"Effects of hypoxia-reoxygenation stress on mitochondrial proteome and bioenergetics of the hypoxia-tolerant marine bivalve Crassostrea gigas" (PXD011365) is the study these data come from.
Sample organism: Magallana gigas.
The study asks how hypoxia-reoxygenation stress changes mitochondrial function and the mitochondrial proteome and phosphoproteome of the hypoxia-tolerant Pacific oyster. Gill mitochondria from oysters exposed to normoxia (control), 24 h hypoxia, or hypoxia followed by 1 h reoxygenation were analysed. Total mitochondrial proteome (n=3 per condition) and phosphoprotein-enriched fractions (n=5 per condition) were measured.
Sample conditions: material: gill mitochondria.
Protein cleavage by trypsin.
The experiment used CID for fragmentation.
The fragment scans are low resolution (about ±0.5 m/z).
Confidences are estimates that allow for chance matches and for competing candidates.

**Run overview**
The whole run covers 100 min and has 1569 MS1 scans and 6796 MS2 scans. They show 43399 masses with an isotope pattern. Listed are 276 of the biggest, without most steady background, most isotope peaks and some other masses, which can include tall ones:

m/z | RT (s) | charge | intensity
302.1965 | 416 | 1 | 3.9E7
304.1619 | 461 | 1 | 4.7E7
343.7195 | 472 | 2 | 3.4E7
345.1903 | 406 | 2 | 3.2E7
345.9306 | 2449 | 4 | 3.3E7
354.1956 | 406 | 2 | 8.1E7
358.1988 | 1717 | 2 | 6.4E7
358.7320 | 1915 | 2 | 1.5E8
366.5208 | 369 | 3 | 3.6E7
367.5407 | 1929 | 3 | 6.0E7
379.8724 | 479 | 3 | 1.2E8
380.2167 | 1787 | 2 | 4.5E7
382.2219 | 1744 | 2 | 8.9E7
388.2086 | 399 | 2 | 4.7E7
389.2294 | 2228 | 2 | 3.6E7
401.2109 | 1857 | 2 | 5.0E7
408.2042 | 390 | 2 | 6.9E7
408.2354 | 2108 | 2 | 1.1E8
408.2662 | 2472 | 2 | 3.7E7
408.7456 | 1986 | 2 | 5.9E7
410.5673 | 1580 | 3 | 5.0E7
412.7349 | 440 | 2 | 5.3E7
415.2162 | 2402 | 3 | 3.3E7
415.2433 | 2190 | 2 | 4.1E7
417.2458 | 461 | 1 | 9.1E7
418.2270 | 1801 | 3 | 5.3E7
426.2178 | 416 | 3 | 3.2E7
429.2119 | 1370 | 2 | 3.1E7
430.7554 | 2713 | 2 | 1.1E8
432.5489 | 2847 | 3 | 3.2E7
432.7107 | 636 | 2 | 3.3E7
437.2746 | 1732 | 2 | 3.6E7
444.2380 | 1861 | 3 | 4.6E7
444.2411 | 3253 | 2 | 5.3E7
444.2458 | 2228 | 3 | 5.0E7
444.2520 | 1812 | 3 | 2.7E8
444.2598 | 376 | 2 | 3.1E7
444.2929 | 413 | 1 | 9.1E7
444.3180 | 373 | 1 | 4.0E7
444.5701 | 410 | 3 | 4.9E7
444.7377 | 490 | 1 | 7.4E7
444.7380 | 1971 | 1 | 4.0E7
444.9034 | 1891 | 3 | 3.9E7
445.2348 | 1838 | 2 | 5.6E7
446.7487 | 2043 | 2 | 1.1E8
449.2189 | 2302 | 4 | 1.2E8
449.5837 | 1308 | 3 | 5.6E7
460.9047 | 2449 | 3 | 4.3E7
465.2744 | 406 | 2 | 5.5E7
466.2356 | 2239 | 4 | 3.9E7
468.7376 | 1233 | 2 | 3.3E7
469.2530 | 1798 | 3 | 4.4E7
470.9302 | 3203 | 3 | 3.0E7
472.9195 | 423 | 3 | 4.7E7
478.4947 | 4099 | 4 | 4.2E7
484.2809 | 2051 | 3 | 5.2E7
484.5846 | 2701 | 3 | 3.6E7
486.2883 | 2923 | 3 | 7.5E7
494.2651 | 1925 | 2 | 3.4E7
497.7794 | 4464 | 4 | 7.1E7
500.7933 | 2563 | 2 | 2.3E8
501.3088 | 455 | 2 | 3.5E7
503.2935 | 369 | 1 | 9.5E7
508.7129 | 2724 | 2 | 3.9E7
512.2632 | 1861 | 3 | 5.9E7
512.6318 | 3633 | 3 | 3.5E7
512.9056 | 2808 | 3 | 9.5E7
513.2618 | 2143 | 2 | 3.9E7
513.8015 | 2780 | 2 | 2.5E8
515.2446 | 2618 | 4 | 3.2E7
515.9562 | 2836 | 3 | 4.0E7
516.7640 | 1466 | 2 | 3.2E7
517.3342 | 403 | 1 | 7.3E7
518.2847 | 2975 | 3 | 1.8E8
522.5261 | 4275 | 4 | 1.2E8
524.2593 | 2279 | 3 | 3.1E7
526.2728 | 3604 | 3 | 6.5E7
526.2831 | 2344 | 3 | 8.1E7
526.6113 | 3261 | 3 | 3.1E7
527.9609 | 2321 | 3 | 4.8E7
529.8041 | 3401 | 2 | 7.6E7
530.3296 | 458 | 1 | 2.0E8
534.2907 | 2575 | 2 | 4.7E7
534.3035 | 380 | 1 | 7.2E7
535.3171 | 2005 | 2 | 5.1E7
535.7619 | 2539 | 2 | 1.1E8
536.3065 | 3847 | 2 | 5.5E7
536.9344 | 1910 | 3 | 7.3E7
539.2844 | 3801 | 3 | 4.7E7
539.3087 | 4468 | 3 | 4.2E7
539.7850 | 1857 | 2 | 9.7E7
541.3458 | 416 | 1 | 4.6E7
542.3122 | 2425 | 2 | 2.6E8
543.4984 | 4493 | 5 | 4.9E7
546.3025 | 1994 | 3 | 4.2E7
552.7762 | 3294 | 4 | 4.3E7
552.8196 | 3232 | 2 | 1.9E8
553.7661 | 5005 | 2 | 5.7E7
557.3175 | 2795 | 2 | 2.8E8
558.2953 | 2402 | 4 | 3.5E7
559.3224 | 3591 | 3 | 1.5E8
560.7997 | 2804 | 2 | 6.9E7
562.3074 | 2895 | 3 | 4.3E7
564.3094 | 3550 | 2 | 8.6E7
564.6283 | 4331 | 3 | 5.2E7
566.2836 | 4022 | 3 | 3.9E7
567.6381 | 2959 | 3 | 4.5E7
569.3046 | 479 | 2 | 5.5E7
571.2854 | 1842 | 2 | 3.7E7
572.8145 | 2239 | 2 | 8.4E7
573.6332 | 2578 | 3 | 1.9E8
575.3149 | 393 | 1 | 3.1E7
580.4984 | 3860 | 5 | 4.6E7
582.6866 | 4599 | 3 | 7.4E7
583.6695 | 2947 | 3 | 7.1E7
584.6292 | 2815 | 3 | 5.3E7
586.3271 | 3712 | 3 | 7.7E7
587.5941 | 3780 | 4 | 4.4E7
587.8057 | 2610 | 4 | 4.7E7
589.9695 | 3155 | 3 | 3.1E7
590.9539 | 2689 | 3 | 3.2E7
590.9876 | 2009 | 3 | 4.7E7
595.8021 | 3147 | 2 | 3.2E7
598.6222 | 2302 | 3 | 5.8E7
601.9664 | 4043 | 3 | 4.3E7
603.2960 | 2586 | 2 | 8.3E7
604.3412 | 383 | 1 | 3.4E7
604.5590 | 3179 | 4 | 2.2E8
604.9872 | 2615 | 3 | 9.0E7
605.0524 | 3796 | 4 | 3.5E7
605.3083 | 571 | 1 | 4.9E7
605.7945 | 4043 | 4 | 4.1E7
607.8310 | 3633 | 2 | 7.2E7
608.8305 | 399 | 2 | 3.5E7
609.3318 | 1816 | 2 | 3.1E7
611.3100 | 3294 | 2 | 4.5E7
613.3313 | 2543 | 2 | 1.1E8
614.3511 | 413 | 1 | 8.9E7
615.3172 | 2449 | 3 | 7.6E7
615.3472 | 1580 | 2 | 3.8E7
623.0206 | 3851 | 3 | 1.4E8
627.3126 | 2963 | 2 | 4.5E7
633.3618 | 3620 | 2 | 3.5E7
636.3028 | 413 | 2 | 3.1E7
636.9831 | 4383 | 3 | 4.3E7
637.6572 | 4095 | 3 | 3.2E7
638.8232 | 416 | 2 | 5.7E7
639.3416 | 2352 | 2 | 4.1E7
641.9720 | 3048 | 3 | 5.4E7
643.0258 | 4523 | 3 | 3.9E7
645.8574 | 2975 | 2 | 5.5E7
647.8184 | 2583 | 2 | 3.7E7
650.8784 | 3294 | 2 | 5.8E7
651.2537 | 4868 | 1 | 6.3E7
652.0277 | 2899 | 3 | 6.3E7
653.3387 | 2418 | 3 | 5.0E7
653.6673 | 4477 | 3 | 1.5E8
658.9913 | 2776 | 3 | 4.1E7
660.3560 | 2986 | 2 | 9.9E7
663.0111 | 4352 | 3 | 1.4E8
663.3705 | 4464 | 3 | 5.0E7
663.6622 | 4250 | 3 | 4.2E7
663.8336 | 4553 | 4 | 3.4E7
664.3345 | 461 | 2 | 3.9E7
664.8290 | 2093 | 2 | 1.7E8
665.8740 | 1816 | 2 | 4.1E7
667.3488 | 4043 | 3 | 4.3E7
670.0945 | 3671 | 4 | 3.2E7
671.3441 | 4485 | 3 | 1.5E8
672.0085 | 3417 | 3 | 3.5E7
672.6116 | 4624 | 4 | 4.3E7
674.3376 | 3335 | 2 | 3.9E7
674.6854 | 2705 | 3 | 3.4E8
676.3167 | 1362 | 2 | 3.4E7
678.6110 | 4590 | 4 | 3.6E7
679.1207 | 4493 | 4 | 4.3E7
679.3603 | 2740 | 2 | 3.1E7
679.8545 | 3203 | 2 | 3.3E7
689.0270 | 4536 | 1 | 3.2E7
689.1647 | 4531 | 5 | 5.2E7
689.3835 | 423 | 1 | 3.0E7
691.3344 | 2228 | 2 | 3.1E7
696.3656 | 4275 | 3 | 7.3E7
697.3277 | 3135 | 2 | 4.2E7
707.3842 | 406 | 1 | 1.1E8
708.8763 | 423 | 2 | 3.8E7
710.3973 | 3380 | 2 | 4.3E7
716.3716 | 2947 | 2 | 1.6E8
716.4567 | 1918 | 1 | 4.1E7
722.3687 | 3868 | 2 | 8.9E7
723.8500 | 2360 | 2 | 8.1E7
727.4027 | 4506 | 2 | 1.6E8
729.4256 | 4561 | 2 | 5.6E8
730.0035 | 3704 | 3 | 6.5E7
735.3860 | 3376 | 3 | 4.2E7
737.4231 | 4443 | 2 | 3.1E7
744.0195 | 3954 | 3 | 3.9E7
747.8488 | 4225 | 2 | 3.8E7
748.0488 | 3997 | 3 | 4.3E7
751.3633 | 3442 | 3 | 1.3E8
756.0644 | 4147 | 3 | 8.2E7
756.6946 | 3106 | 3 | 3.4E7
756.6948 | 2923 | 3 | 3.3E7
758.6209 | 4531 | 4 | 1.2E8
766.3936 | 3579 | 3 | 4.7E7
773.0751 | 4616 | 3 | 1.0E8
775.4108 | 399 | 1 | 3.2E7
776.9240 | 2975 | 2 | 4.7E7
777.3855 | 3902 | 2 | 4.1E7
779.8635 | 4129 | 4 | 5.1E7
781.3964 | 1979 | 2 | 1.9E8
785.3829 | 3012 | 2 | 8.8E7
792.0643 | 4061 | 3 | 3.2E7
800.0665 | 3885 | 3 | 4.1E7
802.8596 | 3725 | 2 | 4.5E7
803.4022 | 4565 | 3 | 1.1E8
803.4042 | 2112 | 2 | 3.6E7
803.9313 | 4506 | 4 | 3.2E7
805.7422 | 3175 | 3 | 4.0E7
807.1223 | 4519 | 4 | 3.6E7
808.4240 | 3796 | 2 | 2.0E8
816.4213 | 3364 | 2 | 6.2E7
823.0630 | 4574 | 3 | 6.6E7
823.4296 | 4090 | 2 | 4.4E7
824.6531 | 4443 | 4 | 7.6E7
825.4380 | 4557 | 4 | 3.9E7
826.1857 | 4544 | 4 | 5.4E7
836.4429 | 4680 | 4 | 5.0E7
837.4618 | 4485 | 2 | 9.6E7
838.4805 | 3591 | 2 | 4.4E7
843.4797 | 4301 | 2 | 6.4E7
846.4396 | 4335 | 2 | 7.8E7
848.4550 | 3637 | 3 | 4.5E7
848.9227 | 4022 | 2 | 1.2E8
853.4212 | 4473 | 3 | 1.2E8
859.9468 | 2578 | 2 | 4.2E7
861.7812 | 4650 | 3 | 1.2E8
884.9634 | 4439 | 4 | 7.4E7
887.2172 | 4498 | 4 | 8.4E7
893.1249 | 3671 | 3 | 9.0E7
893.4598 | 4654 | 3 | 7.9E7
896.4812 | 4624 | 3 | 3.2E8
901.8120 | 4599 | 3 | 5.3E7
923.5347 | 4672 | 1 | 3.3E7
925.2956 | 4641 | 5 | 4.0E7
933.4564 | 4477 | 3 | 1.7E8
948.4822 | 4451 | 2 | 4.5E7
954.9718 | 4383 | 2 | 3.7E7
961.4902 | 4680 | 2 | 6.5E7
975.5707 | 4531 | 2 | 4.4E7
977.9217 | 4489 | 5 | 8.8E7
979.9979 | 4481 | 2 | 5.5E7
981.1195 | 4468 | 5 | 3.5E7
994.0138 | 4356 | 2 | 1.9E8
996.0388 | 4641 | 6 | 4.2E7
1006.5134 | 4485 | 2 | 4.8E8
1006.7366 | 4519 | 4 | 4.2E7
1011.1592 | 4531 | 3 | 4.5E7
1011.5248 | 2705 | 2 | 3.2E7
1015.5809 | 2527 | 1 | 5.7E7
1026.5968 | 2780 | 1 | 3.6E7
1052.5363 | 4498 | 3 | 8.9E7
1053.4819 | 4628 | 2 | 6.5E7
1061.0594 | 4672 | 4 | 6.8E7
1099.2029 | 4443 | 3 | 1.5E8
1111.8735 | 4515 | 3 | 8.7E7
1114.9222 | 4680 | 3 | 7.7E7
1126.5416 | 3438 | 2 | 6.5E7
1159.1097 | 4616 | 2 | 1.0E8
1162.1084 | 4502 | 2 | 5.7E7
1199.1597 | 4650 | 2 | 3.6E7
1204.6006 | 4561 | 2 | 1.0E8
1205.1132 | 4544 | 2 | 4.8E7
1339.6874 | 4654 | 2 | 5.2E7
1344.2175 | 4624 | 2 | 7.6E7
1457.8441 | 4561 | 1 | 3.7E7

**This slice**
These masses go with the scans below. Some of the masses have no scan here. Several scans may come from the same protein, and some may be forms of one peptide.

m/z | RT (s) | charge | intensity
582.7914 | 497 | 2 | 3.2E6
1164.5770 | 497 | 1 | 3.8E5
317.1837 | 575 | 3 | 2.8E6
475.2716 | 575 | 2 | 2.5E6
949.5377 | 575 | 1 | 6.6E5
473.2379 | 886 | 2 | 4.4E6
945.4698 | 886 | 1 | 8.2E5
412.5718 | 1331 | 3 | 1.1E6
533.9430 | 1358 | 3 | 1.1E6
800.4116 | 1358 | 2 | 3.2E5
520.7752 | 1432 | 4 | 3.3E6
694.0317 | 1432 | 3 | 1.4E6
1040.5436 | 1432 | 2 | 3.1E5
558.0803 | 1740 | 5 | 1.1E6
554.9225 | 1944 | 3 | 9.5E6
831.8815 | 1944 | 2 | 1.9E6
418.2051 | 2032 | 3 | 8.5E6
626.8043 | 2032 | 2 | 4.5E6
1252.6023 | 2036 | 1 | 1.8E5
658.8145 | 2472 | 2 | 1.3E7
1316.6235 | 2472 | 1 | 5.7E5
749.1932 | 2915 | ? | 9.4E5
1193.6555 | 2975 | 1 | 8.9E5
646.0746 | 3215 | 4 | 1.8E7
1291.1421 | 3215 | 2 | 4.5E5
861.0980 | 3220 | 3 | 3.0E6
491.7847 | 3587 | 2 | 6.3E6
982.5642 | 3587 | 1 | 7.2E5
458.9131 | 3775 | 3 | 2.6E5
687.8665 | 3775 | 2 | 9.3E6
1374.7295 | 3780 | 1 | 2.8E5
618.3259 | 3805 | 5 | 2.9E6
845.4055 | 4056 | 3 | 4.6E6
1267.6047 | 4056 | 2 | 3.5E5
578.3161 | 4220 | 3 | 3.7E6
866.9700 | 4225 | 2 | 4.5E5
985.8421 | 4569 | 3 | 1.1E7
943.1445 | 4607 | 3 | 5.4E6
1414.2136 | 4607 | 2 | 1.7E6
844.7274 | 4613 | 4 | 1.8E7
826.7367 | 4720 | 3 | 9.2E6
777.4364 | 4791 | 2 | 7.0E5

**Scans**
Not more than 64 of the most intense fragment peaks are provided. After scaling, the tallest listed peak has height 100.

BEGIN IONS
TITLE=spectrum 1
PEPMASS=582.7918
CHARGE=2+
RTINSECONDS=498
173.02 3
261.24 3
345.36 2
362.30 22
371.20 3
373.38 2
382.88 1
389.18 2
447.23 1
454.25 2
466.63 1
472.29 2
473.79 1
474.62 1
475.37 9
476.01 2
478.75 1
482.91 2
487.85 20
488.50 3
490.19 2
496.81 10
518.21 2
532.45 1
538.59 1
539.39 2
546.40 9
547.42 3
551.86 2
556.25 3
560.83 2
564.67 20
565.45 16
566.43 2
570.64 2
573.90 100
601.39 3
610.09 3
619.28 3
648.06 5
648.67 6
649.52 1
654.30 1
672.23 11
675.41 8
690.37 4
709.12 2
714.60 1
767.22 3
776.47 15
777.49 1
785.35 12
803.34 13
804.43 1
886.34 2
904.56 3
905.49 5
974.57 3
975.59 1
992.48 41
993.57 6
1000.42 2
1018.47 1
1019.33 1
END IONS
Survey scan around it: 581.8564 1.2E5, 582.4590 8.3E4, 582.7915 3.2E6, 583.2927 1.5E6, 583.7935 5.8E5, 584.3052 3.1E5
Candidate: TASETEAITNK
Confidence in the match: 0.99
Peak identities: 261.24 = y2 | 362.30 = y3 | 475.37 = y4 | 546.40 = y5 | 675.41 = y6 | 776.47 = y7 | 905.49 = y8 | 992.48 = y9 | 496.81 = y9++ | 173.02 = b2 | 389.18 = b4 | 490.19 = b5 | 619.28 = b6 | 690.37 = b7 | 803.34 = b8 | 904.56 = b9 | 974.57 = y9-H2O | 487.85 = y9-H2O++ | 371.20 = b4-H2O | 472.29 = b5-H2O | 601.39 = b6-H2O | 672.23 = b7-H2O | 785.35 = b8-H2O | 573.90 = p-H2O++ | 547.42 = y5 iso1 | 777.49 = y7 iso1 | 804.43 = b8 iso1 | 993.57 = y9 iso1

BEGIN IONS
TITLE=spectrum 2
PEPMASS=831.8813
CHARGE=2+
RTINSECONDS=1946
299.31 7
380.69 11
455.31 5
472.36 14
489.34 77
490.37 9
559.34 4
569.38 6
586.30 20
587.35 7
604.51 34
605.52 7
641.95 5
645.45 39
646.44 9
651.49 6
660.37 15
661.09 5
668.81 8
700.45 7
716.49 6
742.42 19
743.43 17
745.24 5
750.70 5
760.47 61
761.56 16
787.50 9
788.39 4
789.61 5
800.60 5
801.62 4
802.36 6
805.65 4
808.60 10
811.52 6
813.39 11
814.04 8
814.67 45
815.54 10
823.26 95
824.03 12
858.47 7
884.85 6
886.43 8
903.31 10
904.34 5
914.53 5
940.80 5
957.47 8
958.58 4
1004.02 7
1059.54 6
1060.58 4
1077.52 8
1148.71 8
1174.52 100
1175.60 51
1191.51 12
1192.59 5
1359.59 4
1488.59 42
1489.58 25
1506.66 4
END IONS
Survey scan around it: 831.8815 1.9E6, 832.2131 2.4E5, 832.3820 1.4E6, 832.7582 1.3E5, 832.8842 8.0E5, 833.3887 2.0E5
Candidate: YYQSFVDRDNAER
Confidence in the match: 0.99
Peak identities: 489.34 = y4 | 604.51 = y5 | 760.47 = y6 | 380.69 = y6++ | 668.81 = y11++ | 455.31 = b3 | 903.31 = b7 | 1059.54 = b8 | 1174.52 = b9 | 1359.59 = b11 | 1488.59 = b12 | 472.36 = y4-NH3 | 586.30 = y5-H2O | 742.42 = y6-H2O | 858.47 = y7-NH3 | 957.47 = y8-NH3 | 1191.51 = y10-NH3 | 886.43 = b7-NH3 | 299.31 = a2 | 823.26 = p-H2O++ | 490.37 = y4 iso1 | 605.52 = y5 iso1 | 761.56 = y6 iso1 | 904.34 = b7 iso1 | 958.58 = y8-NH3 iso1 | 1060.58 = b8 iso1 | 1175.60 = b9 iso1 | 1192.59 = y10-NH3 iso1 | 1489.58 = b12 iso1

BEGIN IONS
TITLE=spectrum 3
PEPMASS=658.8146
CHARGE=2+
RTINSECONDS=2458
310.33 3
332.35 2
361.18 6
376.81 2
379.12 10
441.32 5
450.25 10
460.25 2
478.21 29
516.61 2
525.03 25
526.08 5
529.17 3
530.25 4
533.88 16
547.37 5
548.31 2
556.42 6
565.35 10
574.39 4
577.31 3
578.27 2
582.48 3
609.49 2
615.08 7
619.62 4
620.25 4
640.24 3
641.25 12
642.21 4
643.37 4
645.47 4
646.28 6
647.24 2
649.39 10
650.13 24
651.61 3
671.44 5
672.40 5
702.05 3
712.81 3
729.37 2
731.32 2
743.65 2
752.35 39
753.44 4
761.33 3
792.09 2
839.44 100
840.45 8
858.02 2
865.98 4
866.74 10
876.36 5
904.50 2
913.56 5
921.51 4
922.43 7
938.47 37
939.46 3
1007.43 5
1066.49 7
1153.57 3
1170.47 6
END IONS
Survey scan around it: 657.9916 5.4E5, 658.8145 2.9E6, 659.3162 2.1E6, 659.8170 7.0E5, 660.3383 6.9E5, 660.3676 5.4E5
Candidate: YSQVSPVDMYK
Confidence in the match: 0.99
Peak identities: 441.32 = y3 | 752.35 = y6 | 839.44 = y7 | 938.47 = y8 | 1066.49 = y9 | 533.88 = y9++ | 577.31 = y10++ | 379.12 = b3 | 478.21 = b4 | 565.35 = b5 | 761.33 = b7 | 876.36 = b8 | 1007.43 = b9 | 1170.47 = b10 | 921.51 = y8-NH3 | 525.03 = y9-H2O++ | 361.18 = b3-H2O | 460.25 = b4-H2O | 450.25 = a4 | 650.13 = p-H2O++ | 753.44 = y6 iso1 | 840.45 = y7 iso1 | 939.46 = y8 iso1

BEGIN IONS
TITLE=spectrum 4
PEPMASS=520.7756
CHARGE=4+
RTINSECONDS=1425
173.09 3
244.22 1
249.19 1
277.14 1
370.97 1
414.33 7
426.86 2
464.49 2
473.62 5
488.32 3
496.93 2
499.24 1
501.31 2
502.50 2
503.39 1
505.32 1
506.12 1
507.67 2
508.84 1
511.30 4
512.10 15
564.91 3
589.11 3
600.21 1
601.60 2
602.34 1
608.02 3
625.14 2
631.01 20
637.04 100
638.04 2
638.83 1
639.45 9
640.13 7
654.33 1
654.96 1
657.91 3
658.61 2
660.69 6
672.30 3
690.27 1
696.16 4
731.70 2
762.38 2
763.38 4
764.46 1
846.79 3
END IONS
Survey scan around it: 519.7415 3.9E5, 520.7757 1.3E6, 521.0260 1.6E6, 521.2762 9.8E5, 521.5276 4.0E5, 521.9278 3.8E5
Candidate: TASETEAITNKTQTEVTKK
Confidence in the match: 0.90
Peak identities: 589.11 = y10++ | 639.45 = y11++ | 696.16 = y12++ | 731.70 = y13++ | 846.79 = y15++ | 637.04 = y17+++ | 173.09 = b2 | 672.30 = b7-H2O

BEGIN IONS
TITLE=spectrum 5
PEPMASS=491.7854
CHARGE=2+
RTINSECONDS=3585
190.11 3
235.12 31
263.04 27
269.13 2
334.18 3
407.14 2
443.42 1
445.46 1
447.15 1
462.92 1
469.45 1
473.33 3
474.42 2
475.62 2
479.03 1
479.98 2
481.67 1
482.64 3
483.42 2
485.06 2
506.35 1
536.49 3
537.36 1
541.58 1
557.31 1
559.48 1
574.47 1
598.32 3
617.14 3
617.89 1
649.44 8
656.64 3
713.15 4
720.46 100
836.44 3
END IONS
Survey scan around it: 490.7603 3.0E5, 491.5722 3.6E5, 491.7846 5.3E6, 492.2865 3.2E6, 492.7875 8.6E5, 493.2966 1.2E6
Candidate: YVALEFLK
Confidence in the match: 0.99
Peak identities: 407.14 = y3 | 536.49 = y4 | 649.44 = y5 | 720.46 = y6 | 263.04 = b2 | 334.18 = b3 | 836.44 = b7 | 235.12 = a2 | 537.36 = y4 iso1

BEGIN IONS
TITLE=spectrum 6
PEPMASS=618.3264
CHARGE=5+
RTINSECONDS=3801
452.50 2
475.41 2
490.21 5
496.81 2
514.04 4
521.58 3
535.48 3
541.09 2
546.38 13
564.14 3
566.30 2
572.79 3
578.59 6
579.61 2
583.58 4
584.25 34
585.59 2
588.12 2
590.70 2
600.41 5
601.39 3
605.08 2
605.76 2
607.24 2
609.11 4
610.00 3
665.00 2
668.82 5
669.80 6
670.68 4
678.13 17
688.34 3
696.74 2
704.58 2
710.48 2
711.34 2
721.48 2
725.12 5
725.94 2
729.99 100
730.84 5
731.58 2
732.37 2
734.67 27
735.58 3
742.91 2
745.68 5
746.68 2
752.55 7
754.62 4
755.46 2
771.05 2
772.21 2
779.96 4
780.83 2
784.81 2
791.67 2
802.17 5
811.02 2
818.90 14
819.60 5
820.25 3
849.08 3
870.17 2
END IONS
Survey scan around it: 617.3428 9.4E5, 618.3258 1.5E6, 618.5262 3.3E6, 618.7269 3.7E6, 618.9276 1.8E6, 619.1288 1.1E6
Candidate: ATPAAAVKPFFYQDILQAEGPHDTPFKK
Confidence in the match: 0.90
Peak identities: 678.13 = y12++ | 734.67 = y13++

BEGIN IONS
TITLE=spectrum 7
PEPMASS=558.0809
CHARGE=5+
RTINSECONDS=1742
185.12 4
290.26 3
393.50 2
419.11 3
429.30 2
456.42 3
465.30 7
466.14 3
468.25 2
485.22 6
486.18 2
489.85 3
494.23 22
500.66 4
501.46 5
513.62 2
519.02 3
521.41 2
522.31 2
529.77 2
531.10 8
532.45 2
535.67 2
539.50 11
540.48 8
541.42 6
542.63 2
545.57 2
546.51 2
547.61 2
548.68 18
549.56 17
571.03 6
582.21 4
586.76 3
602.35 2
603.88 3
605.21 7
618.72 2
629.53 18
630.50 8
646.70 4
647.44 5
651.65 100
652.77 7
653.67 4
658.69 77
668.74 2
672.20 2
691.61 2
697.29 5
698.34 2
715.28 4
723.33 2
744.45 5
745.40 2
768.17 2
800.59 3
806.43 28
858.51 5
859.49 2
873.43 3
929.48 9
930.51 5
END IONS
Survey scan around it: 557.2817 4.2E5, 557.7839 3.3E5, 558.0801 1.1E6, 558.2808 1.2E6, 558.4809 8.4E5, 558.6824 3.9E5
Candidate: AISVDDNVPETESKDQKPVADDSKAK
Confidence in the match: 0.90
Peak identities: 651.65 = y12++ | 658.69 = y18+++ | 806.43 = y22+++ | 185.12 = b2 | 468.25 = b5-H2O | 697.29 = b7-H2O

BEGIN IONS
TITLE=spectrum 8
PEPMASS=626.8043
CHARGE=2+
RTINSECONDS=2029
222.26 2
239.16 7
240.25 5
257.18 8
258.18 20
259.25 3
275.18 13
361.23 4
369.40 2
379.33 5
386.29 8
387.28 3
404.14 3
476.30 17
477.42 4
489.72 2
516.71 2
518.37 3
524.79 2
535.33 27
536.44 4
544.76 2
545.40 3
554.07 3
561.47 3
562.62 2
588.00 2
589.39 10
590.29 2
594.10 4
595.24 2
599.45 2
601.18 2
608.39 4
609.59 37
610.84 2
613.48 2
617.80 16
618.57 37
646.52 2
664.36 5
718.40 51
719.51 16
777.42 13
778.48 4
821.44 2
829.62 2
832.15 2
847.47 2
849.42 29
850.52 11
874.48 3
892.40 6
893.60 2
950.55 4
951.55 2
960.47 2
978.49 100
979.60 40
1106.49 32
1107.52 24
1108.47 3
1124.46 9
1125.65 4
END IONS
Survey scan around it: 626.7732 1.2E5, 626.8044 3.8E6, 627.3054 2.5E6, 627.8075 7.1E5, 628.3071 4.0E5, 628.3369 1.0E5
Candidate: GFRDLEMEQK
Confidence in the match: 0.99
Peak identities: 275.18 = y2 | 404.14 = y3 | 535.33 = y4 | 664.36 = y5 | 777.42 = y6 | 892.40 = y7 | 361.23 = b3 | 476.30 = b4 | 589.39 = b5 | 718.40 = b6 | 849.42 = b7 | 978.49 = b8 | 1106.49 = b9 | 257.18 = y2-H2O | 258.18 = y2-NH3 | 386.29 = y3-H2O | 518.37 = y4-NH3 | 874.48 = y7-H2O | 960.47 = b8-H2O | 821.44 = a7 | 950.55 = a8 | 617.80 = p-H2O++ | 477.42 = b4 iso1 | 536.44 = y4 iso1 | 590.29 = b5 iso1 | 719.51 = b6 iso1 | 778.48 = y6 iso1 | 850.52 = b7 iso1 | 893.60 = y7 iso1 | 979.60 = b8 iso1 | 1107.52 = b9 iso1

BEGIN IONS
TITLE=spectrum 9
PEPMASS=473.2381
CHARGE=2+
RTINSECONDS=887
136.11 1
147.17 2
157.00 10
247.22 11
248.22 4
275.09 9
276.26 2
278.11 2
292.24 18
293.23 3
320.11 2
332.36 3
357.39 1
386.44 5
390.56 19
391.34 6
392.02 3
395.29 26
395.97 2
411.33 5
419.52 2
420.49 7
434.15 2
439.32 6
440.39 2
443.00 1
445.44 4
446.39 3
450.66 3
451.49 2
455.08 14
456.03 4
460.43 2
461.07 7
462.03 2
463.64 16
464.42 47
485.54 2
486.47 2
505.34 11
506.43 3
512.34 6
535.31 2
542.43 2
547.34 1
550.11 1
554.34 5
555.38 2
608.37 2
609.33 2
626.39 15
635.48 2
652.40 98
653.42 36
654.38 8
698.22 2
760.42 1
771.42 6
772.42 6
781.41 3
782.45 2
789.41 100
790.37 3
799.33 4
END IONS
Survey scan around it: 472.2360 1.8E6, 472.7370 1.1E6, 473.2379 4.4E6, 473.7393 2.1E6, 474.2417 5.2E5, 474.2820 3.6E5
Candidate: GVYNTYTK
Confidence in the match: 0.99
Peak identities: 147.17 = y1 | 411.33 = y3 | 512.34 = y4 | 626.39 = y5 | 789.41 = y6 | 395.29 = y6++ | 157.00 = b2 | 320.11 = b3 | 434.15 = b4 | 535.31 = b5 | 698.22 = b6 | 799.33 = b7 | 609.33 = y5-NH3 | 772.42 = y6-NH3 | 781.41 = b7-H2O | 292.24 = a3 | 464.42 = p-H2O++ | 790.37 = y6 iso1

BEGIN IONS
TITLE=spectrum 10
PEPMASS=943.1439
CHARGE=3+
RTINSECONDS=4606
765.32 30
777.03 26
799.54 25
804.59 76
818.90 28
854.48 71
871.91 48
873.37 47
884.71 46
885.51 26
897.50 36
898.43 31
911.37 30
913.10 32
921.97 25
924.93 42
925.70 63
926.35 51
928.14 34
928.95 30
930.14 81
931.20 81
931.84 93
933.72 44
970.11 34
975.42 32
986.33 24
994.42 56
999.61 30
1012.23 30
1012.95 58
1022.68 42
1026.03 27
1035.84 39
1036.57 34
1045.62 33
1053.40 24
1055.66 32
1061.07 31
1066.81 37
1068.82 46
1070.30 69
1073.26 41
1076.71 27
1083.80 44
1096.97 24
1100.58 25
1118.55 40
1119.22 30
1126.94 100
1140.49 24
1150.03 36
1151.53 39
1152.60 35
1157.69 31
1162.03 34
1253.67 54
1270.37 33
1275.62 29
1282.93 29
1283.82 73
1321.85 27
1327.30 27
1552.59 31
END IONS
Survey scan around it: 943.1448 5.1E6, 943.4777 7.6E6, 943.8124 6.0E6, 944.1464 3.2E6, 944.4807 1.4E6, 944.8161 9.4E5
Candidate: LVGEVNEIAQSIDALTEQLNNAENSR
Confidence in the match: 0.90
Peak identities: 804.59 = y7 | 1045.62 = y9 | 1275.62 = y11 | 854.48 = b8 | 925.70 = b9 | 1053.40 = b10 | 1140.49 = b11 | 1253.67 = b12 | 777.03 = b15++ | 1012.95 = b19++ | 1126.94 = b21++ | 1283.82 = b24++ | 1327.30 = b25++

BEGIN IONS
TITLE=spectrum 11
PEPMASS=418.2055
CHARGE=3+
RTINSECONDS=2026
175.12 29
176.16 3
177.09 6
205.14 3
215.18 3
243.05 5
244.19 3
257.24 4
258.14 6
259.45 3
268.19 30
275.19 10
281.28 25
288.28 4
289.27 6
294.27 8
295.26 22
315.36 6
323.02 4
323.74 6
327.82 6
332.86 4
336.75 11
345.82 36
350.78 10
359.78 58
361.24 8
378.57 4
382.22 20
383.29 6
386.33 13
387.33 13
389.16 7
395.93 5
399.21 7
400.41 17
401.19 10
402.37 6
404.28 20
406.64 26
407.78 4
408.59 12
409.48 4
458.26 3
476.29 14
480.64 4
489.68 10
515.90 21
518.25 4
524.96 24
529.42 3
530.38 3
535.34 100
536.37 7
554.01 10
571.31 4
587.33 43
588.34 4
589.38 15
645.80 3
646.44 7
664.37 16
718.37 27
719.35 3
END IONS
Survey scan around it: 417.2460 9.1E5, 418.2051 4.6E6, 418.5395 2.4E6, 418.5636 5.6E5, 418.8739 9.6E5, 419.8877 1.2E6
Same neutral mass as scan 8, at another charge and at about the same time. Shared peaks include that scan's b3, b4, b5, b6, y2, y3, y4 and y5.
Candidate: GFRDLEMEQK
Confidence in the match: 0.99
Peak identities: 275.19 = y2 | 404.28 = y3 | 535.34 = y4 | 268.19 = y4++ | 664.37 = y5 | 332.86 = y5++ | 524.96 = y8++ | 205.14 = b2 | 361.24 = b3 | 476.29 = b4 | 589.38 = b5 | 295.26 = b5++ | 718.37 = b6 | 359.78 = b6++ | 489.68 = b8++ | 554.01 = b9++ | 257.24 = y2-H2O | 518.25 = y4-NH3 | 515.90 = y8-H2O++ | 458.26 = b4-H2O | 571.31 = b5-H2O | 536.37 = y4 iso1 | 719.35 = b6 iso1

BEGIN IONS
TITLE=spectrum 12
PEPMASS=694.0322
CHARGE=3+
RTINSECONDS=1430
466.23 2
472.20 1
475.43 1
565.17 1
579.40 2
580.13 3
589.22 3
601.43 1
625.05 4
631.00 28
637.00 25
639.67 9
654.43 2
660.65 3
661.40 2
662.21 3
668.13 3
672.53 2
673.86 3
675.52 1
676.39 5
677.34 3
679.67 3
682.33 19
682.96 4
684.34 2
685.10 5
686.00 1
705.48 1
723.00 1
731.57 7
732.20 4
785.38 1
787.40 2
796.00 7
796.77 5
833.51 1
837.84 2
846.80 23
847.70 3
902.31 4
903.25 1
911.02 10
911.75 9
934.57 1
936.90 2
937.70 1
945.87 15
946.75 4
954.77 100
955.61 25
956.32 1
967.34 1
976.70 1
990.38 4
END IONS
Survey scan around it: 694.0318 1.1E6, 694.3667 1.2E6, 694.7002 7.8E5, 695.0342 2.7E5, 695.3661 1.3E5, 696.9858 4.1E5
The same neutral mass as scan 4, in a different charge state and at about the same time. The peaks in common include scan 4's y13++, y15++ and y17+++.
Candidate: TASETEAITNKTQTEVTKK
Confidence in the match: 0.99
Peak identities: 731.57 = y13++ | 796.00 = y14++ | 846.80 = y15++ | 911.02 = y16++ | 954.77 = y17++ | 637.00 = y17+++ | 945.87 = y17-H2O++ or y17-NH3++

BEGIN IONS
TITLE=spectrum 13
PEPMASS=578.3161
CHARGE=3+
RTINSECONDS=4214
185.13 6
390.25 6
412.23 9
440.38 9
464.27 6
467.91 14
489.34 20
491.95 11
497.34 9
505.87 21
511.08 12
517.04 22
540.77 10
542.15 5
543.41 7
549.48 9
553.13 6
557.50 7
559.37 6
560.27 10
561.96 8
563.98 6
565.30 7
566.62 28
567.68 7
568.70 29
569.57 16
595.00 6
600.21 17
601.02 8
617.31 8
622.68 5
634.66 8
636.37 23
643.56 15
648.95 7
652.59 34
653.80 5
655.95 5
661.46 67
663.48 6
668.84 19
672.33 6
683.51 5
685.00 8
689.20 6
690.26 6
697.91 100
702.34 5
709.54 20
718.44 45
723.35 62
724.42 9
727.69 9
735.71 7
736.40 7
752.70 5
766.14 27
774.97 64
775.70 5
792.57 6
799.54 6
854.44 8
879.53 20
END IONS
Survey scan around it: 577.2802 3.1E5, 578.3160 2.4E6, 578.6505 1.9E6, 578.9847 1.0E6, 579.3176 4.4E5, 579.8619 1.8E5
Candidate: ALLNPEKLMSFVNEK
Confidence in the match: 0.99
Peak identities: 390.25 = y3 | 489.34 = y4 | 636.37 = y5 | 723.35 = y6 | 854.44 = y7 | 661.46 = y11++ | 718.44 = y12++ | 774.97 = y13++ | 517.04 = y13+++ | 185.13 = b2 | 412.23 = b4 | 879.53 = b8 | 440.38 = b8++ | 505.87 = b9++ | 549.48 = b10++ | 672.33 = b12++ | 652.59 = y11-H2O++ | 709.54 = y12-H2O++ | 766.14 = y13-H2O++ | 540.77 = b10-NH3++ or b10-H2O++ | 724.42 = y6 iso1

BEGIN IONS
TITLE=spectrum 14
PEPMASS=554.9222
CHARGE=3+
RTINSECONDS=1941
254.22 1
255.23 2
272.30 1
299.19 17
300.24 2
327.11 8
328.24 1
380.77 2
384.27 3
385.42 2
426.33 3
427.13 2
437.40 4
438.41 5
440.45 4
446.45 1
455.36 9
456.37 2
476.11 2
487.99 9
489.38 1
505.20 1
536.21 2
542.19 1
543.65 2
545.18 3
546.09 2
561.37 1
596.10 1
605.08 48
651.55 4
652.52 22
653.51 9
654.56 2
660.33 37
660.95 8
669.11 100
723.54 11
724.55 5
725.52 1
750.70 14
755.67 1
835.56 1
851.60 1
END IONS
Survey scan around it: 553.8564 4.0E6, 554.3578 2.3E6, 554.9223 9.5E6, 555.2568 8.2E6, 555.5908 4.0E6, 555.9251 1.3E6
Same neutral mass as scan 2, at another charge and at about the same time. The peaks in common include that scan's b3, y6++ and y11++.
Candidate: YYQSFVDRDNAER
Confidence in the match: 0.99
Peak identities: 380.77 = y6++ | 438.41 = y7++ | 487.99 = y8++ | 605.08 = y10++ | 669.11 = y11++ | 750.70 = y12++ | 327.11 = b2 | 455.36 = b3 | 299.19 = a2 | 456.37 = b3 iso1

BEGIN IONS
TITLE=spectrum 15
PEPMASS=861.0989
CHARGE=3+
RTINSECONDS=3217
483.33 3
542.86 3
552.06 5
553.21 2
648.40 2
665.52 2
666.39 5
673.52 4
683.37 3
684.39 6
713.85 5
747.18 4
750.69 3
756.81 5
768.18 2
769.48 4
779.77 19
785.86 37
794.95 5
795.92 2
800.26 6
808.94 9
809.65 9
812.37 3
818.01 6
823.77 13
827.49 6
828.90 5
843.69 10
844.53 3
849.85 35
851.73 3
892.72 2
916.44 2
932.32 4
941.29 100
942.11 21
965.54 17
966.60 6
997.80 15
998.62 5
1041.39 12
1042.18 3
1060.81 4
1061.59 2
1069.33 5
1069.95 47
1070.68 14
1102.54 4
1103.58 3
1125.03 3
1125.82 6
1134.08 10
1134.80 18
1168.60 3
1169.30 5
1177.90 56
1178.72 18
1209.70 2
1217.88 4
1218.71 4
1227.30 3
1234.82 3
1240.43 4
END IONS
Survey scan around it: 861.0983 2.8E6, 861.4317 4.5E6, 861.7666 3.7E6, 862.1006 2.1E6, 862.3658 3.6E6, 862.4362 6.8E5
Candidate: LNSEGSLPQYFKDHPVYYAGPAK
Confidence in the match: 0.99
Peak identities: 769.48 = y7 | 965.54 = y9 | 1102.54 = y10 | 941.29 = y16++ | 997.80 = y17++ | 1041.39 = y18++ | 1177.90 = y21++ | 785.86 = y21+++ | 1234.82 = y22++ | 823.77 = y22+++ | 808.94 = b14++ | 1069.95 = b18++ or y19++ | 1134.08 = y20++ or b20++ | 966.60 = y9 iso1 | 1103.58 = y10 iso1

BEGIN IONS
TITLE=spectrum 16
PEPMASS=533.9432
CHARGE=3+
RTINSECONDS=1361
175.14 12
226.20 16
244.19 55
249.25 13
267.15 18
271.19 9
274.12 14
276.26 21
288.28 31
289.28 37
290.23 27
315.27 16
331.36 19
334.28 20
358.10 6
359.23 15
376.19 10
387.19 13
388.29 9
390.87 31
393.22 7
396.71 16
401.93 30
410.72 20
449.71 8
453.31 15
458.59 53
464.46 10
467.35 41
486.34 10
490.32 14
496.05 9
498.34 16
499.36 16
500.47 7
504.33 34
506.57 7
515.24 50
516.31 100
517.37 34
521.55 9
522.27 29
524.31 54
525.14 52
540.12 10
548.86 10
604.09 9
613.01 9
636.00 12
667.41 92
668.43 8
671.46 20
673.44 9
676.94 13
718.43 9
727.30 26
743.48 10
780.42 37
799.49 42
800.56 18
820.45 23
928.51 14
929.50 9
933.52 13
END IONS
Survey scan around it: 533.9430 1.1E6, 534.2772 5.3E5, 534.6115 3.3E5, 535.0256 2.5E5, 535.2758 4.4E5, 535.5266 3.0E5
Candidate: GGGSANKTFLYQQTK
Confidence in the match: 0.99
Peak identities: 376.19 = y3 | 504.33 = y4 | 667.41 = y5 | 334.28 = y5++ | 780.42 = y6 | 390.87 = y6++ | 464.46 = y7++ | 636.00 = y10++ | 671.46 = y11++ | 743.48 = y13++ | 673.44 = b8 | 820.45 = b9 | 410.72 = b9++ | 933.52 = b10 | 467.35 = b10++ | 548.86 = b11++ | 613.01 = b12++ | 676.94 = b13++ | 727.30 = b14++ | 358.10 = y3-H2O | 359.23 = y3-NH3 | 486.34 = y4-H2O | 401.93 = b9-H2O++ | 604.09 = b12-H2O++ | 515.24 = y8++ or y14+++ | 668.43 = y5 iso1

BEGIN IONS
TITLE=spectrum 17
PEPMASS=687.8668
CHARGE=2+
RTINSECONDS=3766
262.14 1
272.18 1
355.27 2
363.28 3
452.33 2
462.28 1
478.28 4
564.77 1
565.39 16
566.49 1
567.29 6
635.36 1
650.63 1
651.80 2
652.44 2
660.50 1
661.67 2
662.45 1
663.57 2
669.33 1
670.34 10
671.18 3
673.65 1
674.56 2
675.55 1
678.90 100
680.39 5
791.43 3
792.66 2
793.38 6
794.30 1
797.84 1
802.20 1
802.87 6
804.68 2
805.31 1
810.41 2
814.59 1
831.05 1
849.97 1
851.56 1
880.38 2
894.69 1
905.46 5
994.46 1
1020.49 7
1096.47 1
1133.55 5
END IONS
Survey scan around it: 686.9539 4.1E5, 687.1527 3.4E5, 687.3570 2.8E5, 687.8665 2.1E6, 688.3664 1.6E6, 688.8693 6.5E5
Candidate: QLIDNILSDTSR
Confidence in the match: 0.99
Peak identities: 363.28 = y3 | 478.28 = y4 | 565.39 = y5 | 791.43 = y7 | 905.46 = y8 | 1020.49 = y9 | 1133.55 = y10 | 567.29 = b5-NH3 | 680.39 = b6-NH3 | 793.38 = b7-NH3 | 678.90 = p-H2O++ | 566.49 = y5 iso1 | 794.30 = b7-NH3 iso1

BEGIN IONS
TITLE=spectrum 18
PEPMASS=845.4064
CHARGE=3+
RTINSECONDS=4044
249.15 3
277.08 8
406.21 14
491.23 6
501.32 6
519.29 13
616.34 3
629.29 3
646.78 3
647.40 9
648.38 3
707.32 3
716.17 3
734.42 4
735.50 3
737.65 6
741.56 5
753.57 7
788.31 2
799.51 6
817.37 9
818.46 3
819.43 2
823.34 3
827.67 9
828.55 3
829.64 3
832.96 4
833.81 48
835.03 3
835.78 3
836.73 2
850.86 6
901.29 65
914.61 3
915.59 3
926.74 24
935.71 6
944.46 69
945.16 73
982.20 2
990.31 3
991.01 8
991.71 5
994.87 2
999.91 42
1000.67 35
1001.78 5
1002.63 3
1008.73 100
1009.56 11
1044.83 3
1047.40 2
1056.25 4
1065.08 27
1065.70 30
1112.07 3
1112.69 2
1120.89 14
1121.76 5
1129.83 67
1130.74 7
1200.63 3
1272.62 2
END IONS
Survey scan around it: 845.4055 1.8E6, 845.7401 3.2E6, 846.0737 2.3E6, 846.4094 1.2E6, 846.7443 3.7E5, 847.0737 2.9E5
Candidate: FEEIQSTPESWAQFTHDNIVR
Confidence in the match: 0.99
Peak identities: 616.34 = y5 | 1200.63 = y10 | 737.65 = y12++ | 901.29 = y15++ | 944.46 = y16++ | 1008.73 = y17++ | 1065.08 = y18++ | 277.08 = b2 | 406.21 = b3 | 519.29 = b4 | 647.40 = b5 | 734.42 = b6 | 1112.69 = y9-NH3 | 1120.89 = y19-H2O++ | 629.29 = b5-H2O | 817.37 = b7-H2O | 249.15 = a2 | 1129.83 = y19++ or y9 | 648.38 = b5 iso1

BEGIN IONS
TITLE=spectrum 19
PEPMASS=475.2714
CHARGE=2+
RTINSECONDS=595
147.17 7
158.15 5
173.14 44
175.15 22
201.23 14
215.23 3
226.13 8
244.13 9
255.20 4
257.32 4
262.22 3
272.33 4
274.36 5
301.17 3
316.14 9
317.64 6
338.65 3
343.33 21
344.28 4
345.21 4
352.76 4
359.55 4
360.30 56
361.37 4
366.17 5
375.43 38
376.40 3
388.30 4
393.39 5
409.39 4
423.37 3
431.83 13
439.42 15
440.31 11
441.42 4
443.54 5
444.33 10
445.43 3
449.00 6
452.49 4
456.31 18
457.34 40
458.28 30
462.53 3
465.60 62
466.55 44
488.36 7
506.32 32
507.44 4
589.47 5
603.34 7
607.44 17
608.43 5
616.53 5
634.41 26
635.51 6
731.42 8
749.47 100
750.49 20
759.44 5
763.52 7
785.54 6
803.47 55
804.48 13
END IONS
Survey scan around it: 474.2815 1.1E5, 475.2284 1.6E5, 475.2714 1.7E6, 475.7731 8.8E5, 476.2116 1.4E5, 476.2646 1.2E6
Candidate: SLDKYPVK
Confidence in the match: 0.99
Peak identities: 147.17 = y1 | 343.33 = y3 | 506.32 = y4 | 634.41 = y5 | 749.47 = y6 | 375.43 = y6++ | 431.83 = y7++ | 201.23 = b2 | 316.14 = b3 | 444.33 = b4 | 607.44 = b5 | 803.47 = b7 | 488.36 = y4-H2O | 731.42 = y6-H2O | 785.54 = b7-H2O | 173.14 = a2 | 445.43 = b4 iso1 | 507.44 = y4 iso1 | 608.43 = b5 iso1 | 635.51 = y5 iso1 | 750.49 = y6 iso1 | 804.48 = b7 iso1

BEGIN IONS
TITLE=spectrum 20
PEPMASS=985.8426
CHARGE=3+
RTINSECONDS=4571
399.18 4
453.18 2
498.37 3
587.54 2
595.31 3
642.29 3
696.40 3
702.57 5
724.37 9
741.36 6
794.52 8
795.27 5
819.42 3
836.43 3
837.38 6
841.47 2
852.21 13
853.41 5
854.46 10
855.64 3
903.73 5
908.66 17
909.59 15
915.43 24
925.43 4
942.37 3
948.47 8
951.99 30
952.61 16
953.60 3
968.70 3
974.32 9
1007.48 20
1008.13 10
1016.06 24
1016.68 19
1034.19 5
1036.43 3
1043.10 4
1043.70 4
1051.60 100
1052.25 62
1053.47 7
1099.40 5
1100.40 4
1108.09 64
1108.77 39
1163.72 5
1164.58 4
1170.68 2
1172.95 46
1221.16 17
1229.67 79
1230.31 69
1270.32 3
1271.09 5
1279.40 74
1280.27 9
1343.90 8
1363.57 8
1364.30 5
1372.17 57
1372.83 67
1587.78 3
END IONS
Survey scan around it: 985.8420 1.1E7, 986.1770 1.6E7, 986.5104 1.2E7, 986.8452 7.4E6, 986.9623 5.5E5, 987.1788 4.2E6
Candidate: LVGEVNEIAQSIDALTEQLNNAENSRK
Confidence in the match: 0.99
Peak identities: 587.54 = y10++ | 702.57 = y12++ | 1587.78 = y14 | 794.52 = y14++ | 852.21 = y15++ | 908.66 = y16++ | 951.99 = y17++ | 1016.06 = y18++ | 1051.60 = y19++ | 1108.09 = y20++ | 1172.95 = y21++ | 1229.67 = y22++ | 1279.40 = y23++ | 1343.90 = y24++ | 1372.17 = y25++ | 948.47 = y26+++ | 399.18 = b4 | 498.37 = b5 | 741.36 = b7 | 854.46 = b8 | 925.43 = b9 | 1163.72 = y21-H2O++ | 595.31 = b6-NH3 | 724.37 = b7-NH3 | 836.43 = b8-H2O | 837.38 = b8-NH3 | 915.43 = y8-NH3 or y25+++ | 1007.48 = y18-NH3++ or y18-H2O++ | 855.64 = b8 iso1

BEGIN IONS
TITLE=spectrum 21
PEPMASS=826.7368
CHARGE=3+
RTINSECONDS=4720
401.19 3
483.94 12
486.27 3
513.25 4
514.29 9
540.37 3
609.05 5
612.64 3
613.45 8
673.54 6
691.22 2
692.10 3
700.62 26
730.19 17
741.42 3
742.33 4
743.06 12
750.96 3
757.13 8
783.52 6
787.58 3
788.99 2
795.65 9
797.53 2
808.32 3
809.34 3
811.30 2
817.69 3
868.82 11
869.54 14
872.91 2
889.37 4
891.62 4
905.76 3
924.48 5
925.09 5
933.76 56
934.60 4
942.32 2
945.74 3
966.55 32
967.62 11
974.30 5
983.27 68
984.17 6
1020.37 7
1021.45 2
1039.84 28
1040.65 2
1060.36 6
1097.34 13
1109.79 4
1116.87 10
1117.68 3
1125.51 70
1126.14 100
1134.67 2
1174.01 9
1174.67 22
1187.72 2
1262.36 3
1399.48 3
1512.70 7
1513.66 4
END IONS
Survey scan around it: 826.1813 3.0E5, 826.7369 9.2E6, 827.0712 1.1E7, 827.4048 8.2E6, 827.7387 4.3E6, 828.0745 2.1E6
Candidate: DLGDLVEFMLEHIPQEVHDEL
Confidence in the match: 0.99
Peak identities: 513.25 = y4 | 741.42 = y6 | 966.55 = y8 | 483.94 = y8++ | 540.37 = y9++ | 609.05 = y10++ | 673.54 = y11++ | 730.19 = y12++ | 795.65 = y13++ | 868.82 = y14++ | 933.76 = y15++ | 983.27 = y16++ | 1039.84 = y17++ | 1097.34 = y18++ | 1125.51 = y19++ | 401.19 = b4 | 514.29 = b5 | 613.45 = b6 | 742.33 = b7 | 889.37 = b8 | 700.62 = b12++ | 1512.70 = b13 | 757.13 = b13++ | 1109.79 = b19++ | 1174.01 = b20++ | 1116.87 = y19-H2O++ | 869.54 = y7 or b15++ | 967.62 = y8 iso1 | 1513.66 = b13 iso1

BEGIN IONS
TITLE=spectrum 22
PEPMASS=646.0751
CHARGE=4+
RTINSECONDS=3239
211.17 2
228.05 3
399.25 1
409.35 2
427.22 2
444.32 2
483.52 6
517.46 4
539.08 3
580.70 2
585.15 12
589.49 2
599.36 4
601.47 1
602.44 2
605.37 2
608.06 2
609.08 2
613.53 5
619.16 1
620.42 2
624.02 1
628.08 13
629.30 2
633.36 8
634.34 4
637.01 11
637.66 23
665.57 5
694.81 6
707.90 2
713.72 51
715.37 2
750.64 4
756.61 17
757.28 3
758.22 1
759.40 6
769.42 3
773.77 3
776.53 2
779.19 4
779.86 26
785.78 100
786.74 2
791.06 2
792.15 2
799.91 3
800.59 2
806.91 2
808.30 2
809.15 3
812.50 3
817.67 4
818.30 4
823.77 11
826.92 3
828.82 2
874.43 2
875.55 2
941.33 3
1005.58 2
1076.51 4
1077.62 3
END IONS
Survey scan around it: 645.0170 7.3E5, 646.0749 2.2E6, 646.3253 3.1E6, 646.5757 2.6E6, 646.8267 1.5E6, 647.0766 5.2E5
Same neutral mass as scan 15, in a different charge state and at about the same time. The peaks in common include that scan's b14++, y7, y21+++ and y22+++.
Candidate: LNSEGSLPQYFKDHPVYYAGPAK
Confidence in the match: 0.95
Peak identities: 769.42 = y7 | 628.08 = y16+++ | 785.78 = y21+++ | 823.77 = y22+++ | 228.05 = b2 | 444.32 = b4 | 809.15 = b14++ | 211.17 = b2-NH3 | 713.72 = y19+++ or b18+++ | 756.61 = y20+++ or b20+++ | 779.86 = y21-NH3+++ or y21-H2O+++

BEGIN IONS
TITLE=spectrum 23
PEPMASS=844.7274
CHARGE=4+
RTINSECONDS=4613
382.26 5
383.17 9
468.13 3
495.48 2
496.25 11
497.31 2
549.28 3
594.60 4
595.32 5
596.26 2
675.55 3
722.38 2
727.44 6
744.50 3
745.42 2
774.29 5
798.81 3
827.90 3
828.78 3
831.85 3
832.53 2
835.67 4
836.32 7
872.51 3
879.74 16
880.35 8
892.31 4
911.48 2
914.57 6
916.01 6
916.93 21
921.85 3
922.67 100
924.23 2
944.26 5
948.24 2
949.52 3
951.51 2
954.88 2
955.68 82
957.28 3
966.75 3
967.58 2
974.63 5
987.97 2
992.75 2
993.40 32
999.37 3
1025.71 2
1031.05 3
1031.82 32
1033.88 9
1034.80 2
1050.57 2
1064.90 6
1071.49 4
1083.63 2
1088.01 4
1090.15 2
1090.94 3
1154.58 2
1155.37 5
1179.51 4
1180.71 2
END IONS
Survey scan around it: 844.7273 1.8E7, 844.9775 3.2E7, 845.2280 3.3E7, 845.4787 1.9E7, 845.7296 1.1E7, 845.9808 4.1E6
Candidate: QGVDLVQDNVELGLLKEVEIINNVQDLLKK
Confidence in the match: 0.99
Peak identities: 744.50 = y6 | 1033.88 = y18++ | 1090.15 = y19++ | 879.74 = y23+++ | 922.67 = y24+++ | 955.68 = y25+++ | 993.40 = y26+++ | 383.17 = b4-NH3 | 496.25 = b5-NH3 | 722.38 = b7-H2O | 1050.57 = b10-H2O | 916.93 = b17-H2O++ | 497.31 = b5-NH3 iso1

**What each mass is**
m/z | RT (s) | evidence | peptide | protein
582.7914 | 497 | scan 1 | TASETEAITNK | Tektin (K1QME7)
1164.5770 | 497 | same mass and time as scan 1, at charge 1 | TASETEAITNK | Tektin (K1QME7)
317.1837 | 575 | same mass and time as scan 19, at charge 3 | SLDKYPVK | fumarate hydratase (A0A8W8K252)
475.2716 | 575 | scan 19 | SLDKYPVK | fumarate hydratase (A0A8W8K252)
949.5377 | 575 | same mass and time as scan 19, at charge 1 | SLDKYPVK | fumarate hydratase (A0A8W8K252)
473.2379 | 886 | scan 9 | GVYNTYTK | fumarate hydratase (A0A8W8K252)
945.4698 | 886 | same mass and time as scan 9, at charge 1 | GVYNTYTK | fumarate hydratase (A0A8W8K252)
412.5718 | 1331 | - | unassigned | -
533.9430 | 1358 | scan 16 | GGGSANKTFLYQQTK | fumarate hydratase (A0A8W8K252)
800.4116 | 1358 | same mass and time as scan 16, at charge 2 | GGGSANKTFLYQQTK | fumarate hydratase (A0A8W8K252)
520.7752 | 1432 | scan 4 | TASETEAITNKTQTEVTKK | Tektin (K1QME7)
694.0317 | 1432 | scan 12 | TASETEAITNKTQTEVTKK | Tektin (K1QME7)
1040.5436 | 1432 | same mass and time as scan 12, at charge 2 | TASETEAITNKTQTEVTKK | Tektin (K1QME7)
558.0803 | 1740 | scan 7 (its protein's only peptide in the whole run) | AISVDDNVPETESKDQKPVADDSKAK | XK-related protein (K1QE53) (rests on one peptide)
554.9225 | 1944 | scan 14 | YYQSFVDRDNAER | Tektin (K1QME7)
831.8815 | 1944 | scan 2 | YYQSFVDRDNAER | Tektin (K1QME7)
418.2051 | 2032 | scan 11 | GFRDLEMEQK | fumarate hydratase (A0A8W8K252)
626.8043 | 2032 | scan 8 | GFRDLEMEQK | fumarate hydratase (A0A8W8K252)
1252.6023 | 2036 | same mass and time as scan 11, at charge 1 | GFRDLEMEQK | fumarate hydratase (A0A8W8K252)
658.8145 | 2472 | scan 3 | YSQVSPVDMYK | fumarate hydratase (A0A8W8K252)
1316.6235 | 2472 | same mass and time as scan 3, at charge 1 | YSQVSPVDMYK | fumarate hydratase (A0A8W8K252)
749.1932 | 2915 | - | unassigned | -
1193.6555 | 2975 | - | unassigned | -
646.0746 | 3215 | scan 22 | LNSEGSLPQYFKDHPVYYAGPAK | fumarate hydratase (A0A8W8K252)
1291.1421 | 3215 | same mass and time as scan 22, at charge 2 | LNSEGSLPQYFKDHPVYYAGPAK | fumarate hydratase (A0A8W8K252)
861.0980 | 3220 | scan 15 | LNSEGSLPQYFKDHPVYYAGPAK | fumarate hydratase (A0A8W8K252)
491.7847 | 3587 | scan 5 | YVALEFLK | fumarate hydratase (A0A8W8K252)
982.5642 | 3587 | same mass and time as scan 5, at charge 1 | YVALEFLK | fumarate hydratase (A0A8W8K252)
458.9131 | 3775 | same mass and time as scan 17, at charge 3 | QLIDNILSDTSR | Tektin (K1QME7)
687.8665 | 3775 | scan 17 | QLIDNILSDTSR | Tektin (K1QME7)
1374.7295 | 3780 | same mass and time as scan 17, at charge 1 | QLIDNILSDTSR | Tektin (K1QME7)
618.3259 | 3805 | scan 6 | ATPAAAVKPFFYQDILQAEGPHDTPFKK | fumarate hydratase (A0A8W8K252)
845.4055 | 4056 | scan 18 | FEEIQSTPESWAQFTHDNIVR | Tektin (K1QME7)
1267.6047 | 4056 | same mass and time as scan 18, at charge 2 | FEEIQSTPESWAQFTHDNIVR | Tektin (K1QME7)
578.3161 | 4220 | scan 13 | ALLNPEKLMSFVNEK | fumarate hydratase (A0A8W8K252)
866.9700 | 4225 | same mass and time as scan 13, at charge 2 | ALLNPEKLMSFVNEK | fumarate hydratase (A0A8W8K252)
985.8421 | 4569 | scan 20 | LVGEVNEIAQSIDALTEQLNNAENSRK | Tektin (K1QME7)
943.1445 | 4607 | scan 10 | LVGEVNEIAQSIDALTEQLNNAENSR | Tektin (K1QME7)
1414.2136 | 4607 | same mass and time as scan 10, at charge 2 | LVGEVNEIAQSIDALTEQLNNAENSR | Tektin (K1QME7)
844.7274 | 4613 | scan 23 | QGVDLVQDNVELGLLKEVEIINNVQDLLKK | Tektin (K1QME7)
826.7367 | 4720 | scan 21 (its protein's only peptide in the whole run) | DLGDLVEFMLEHIPQEVHDEL | Thioredoxin domain-containing protein (A0A8W8N7I4) (rests on one peptide)
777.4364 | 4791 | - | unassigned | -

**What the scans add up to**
- Scans 1, 2, 4, 10, 12, 14, 17, 18, 20 and 23: 8 peptides of Tektin (CGI_10026254, K1QME7, Magallana gigas). These scans cover residues 69-81, 89-107, 168-197, 252-272, 285-296 and 382-408 of its 452 residues.
- Scans 3, 5, 6, 8, 9, 11, 13, 15, 16, 19 and 22: 9 peptides of fumarate hydratase (A0A8W8K252, Magallana gigas). These scans cover residues 23-50, 112-119, 161-168, 173-183, 213-242, 293-302, 400-407 and 431-453 of its 568 residues.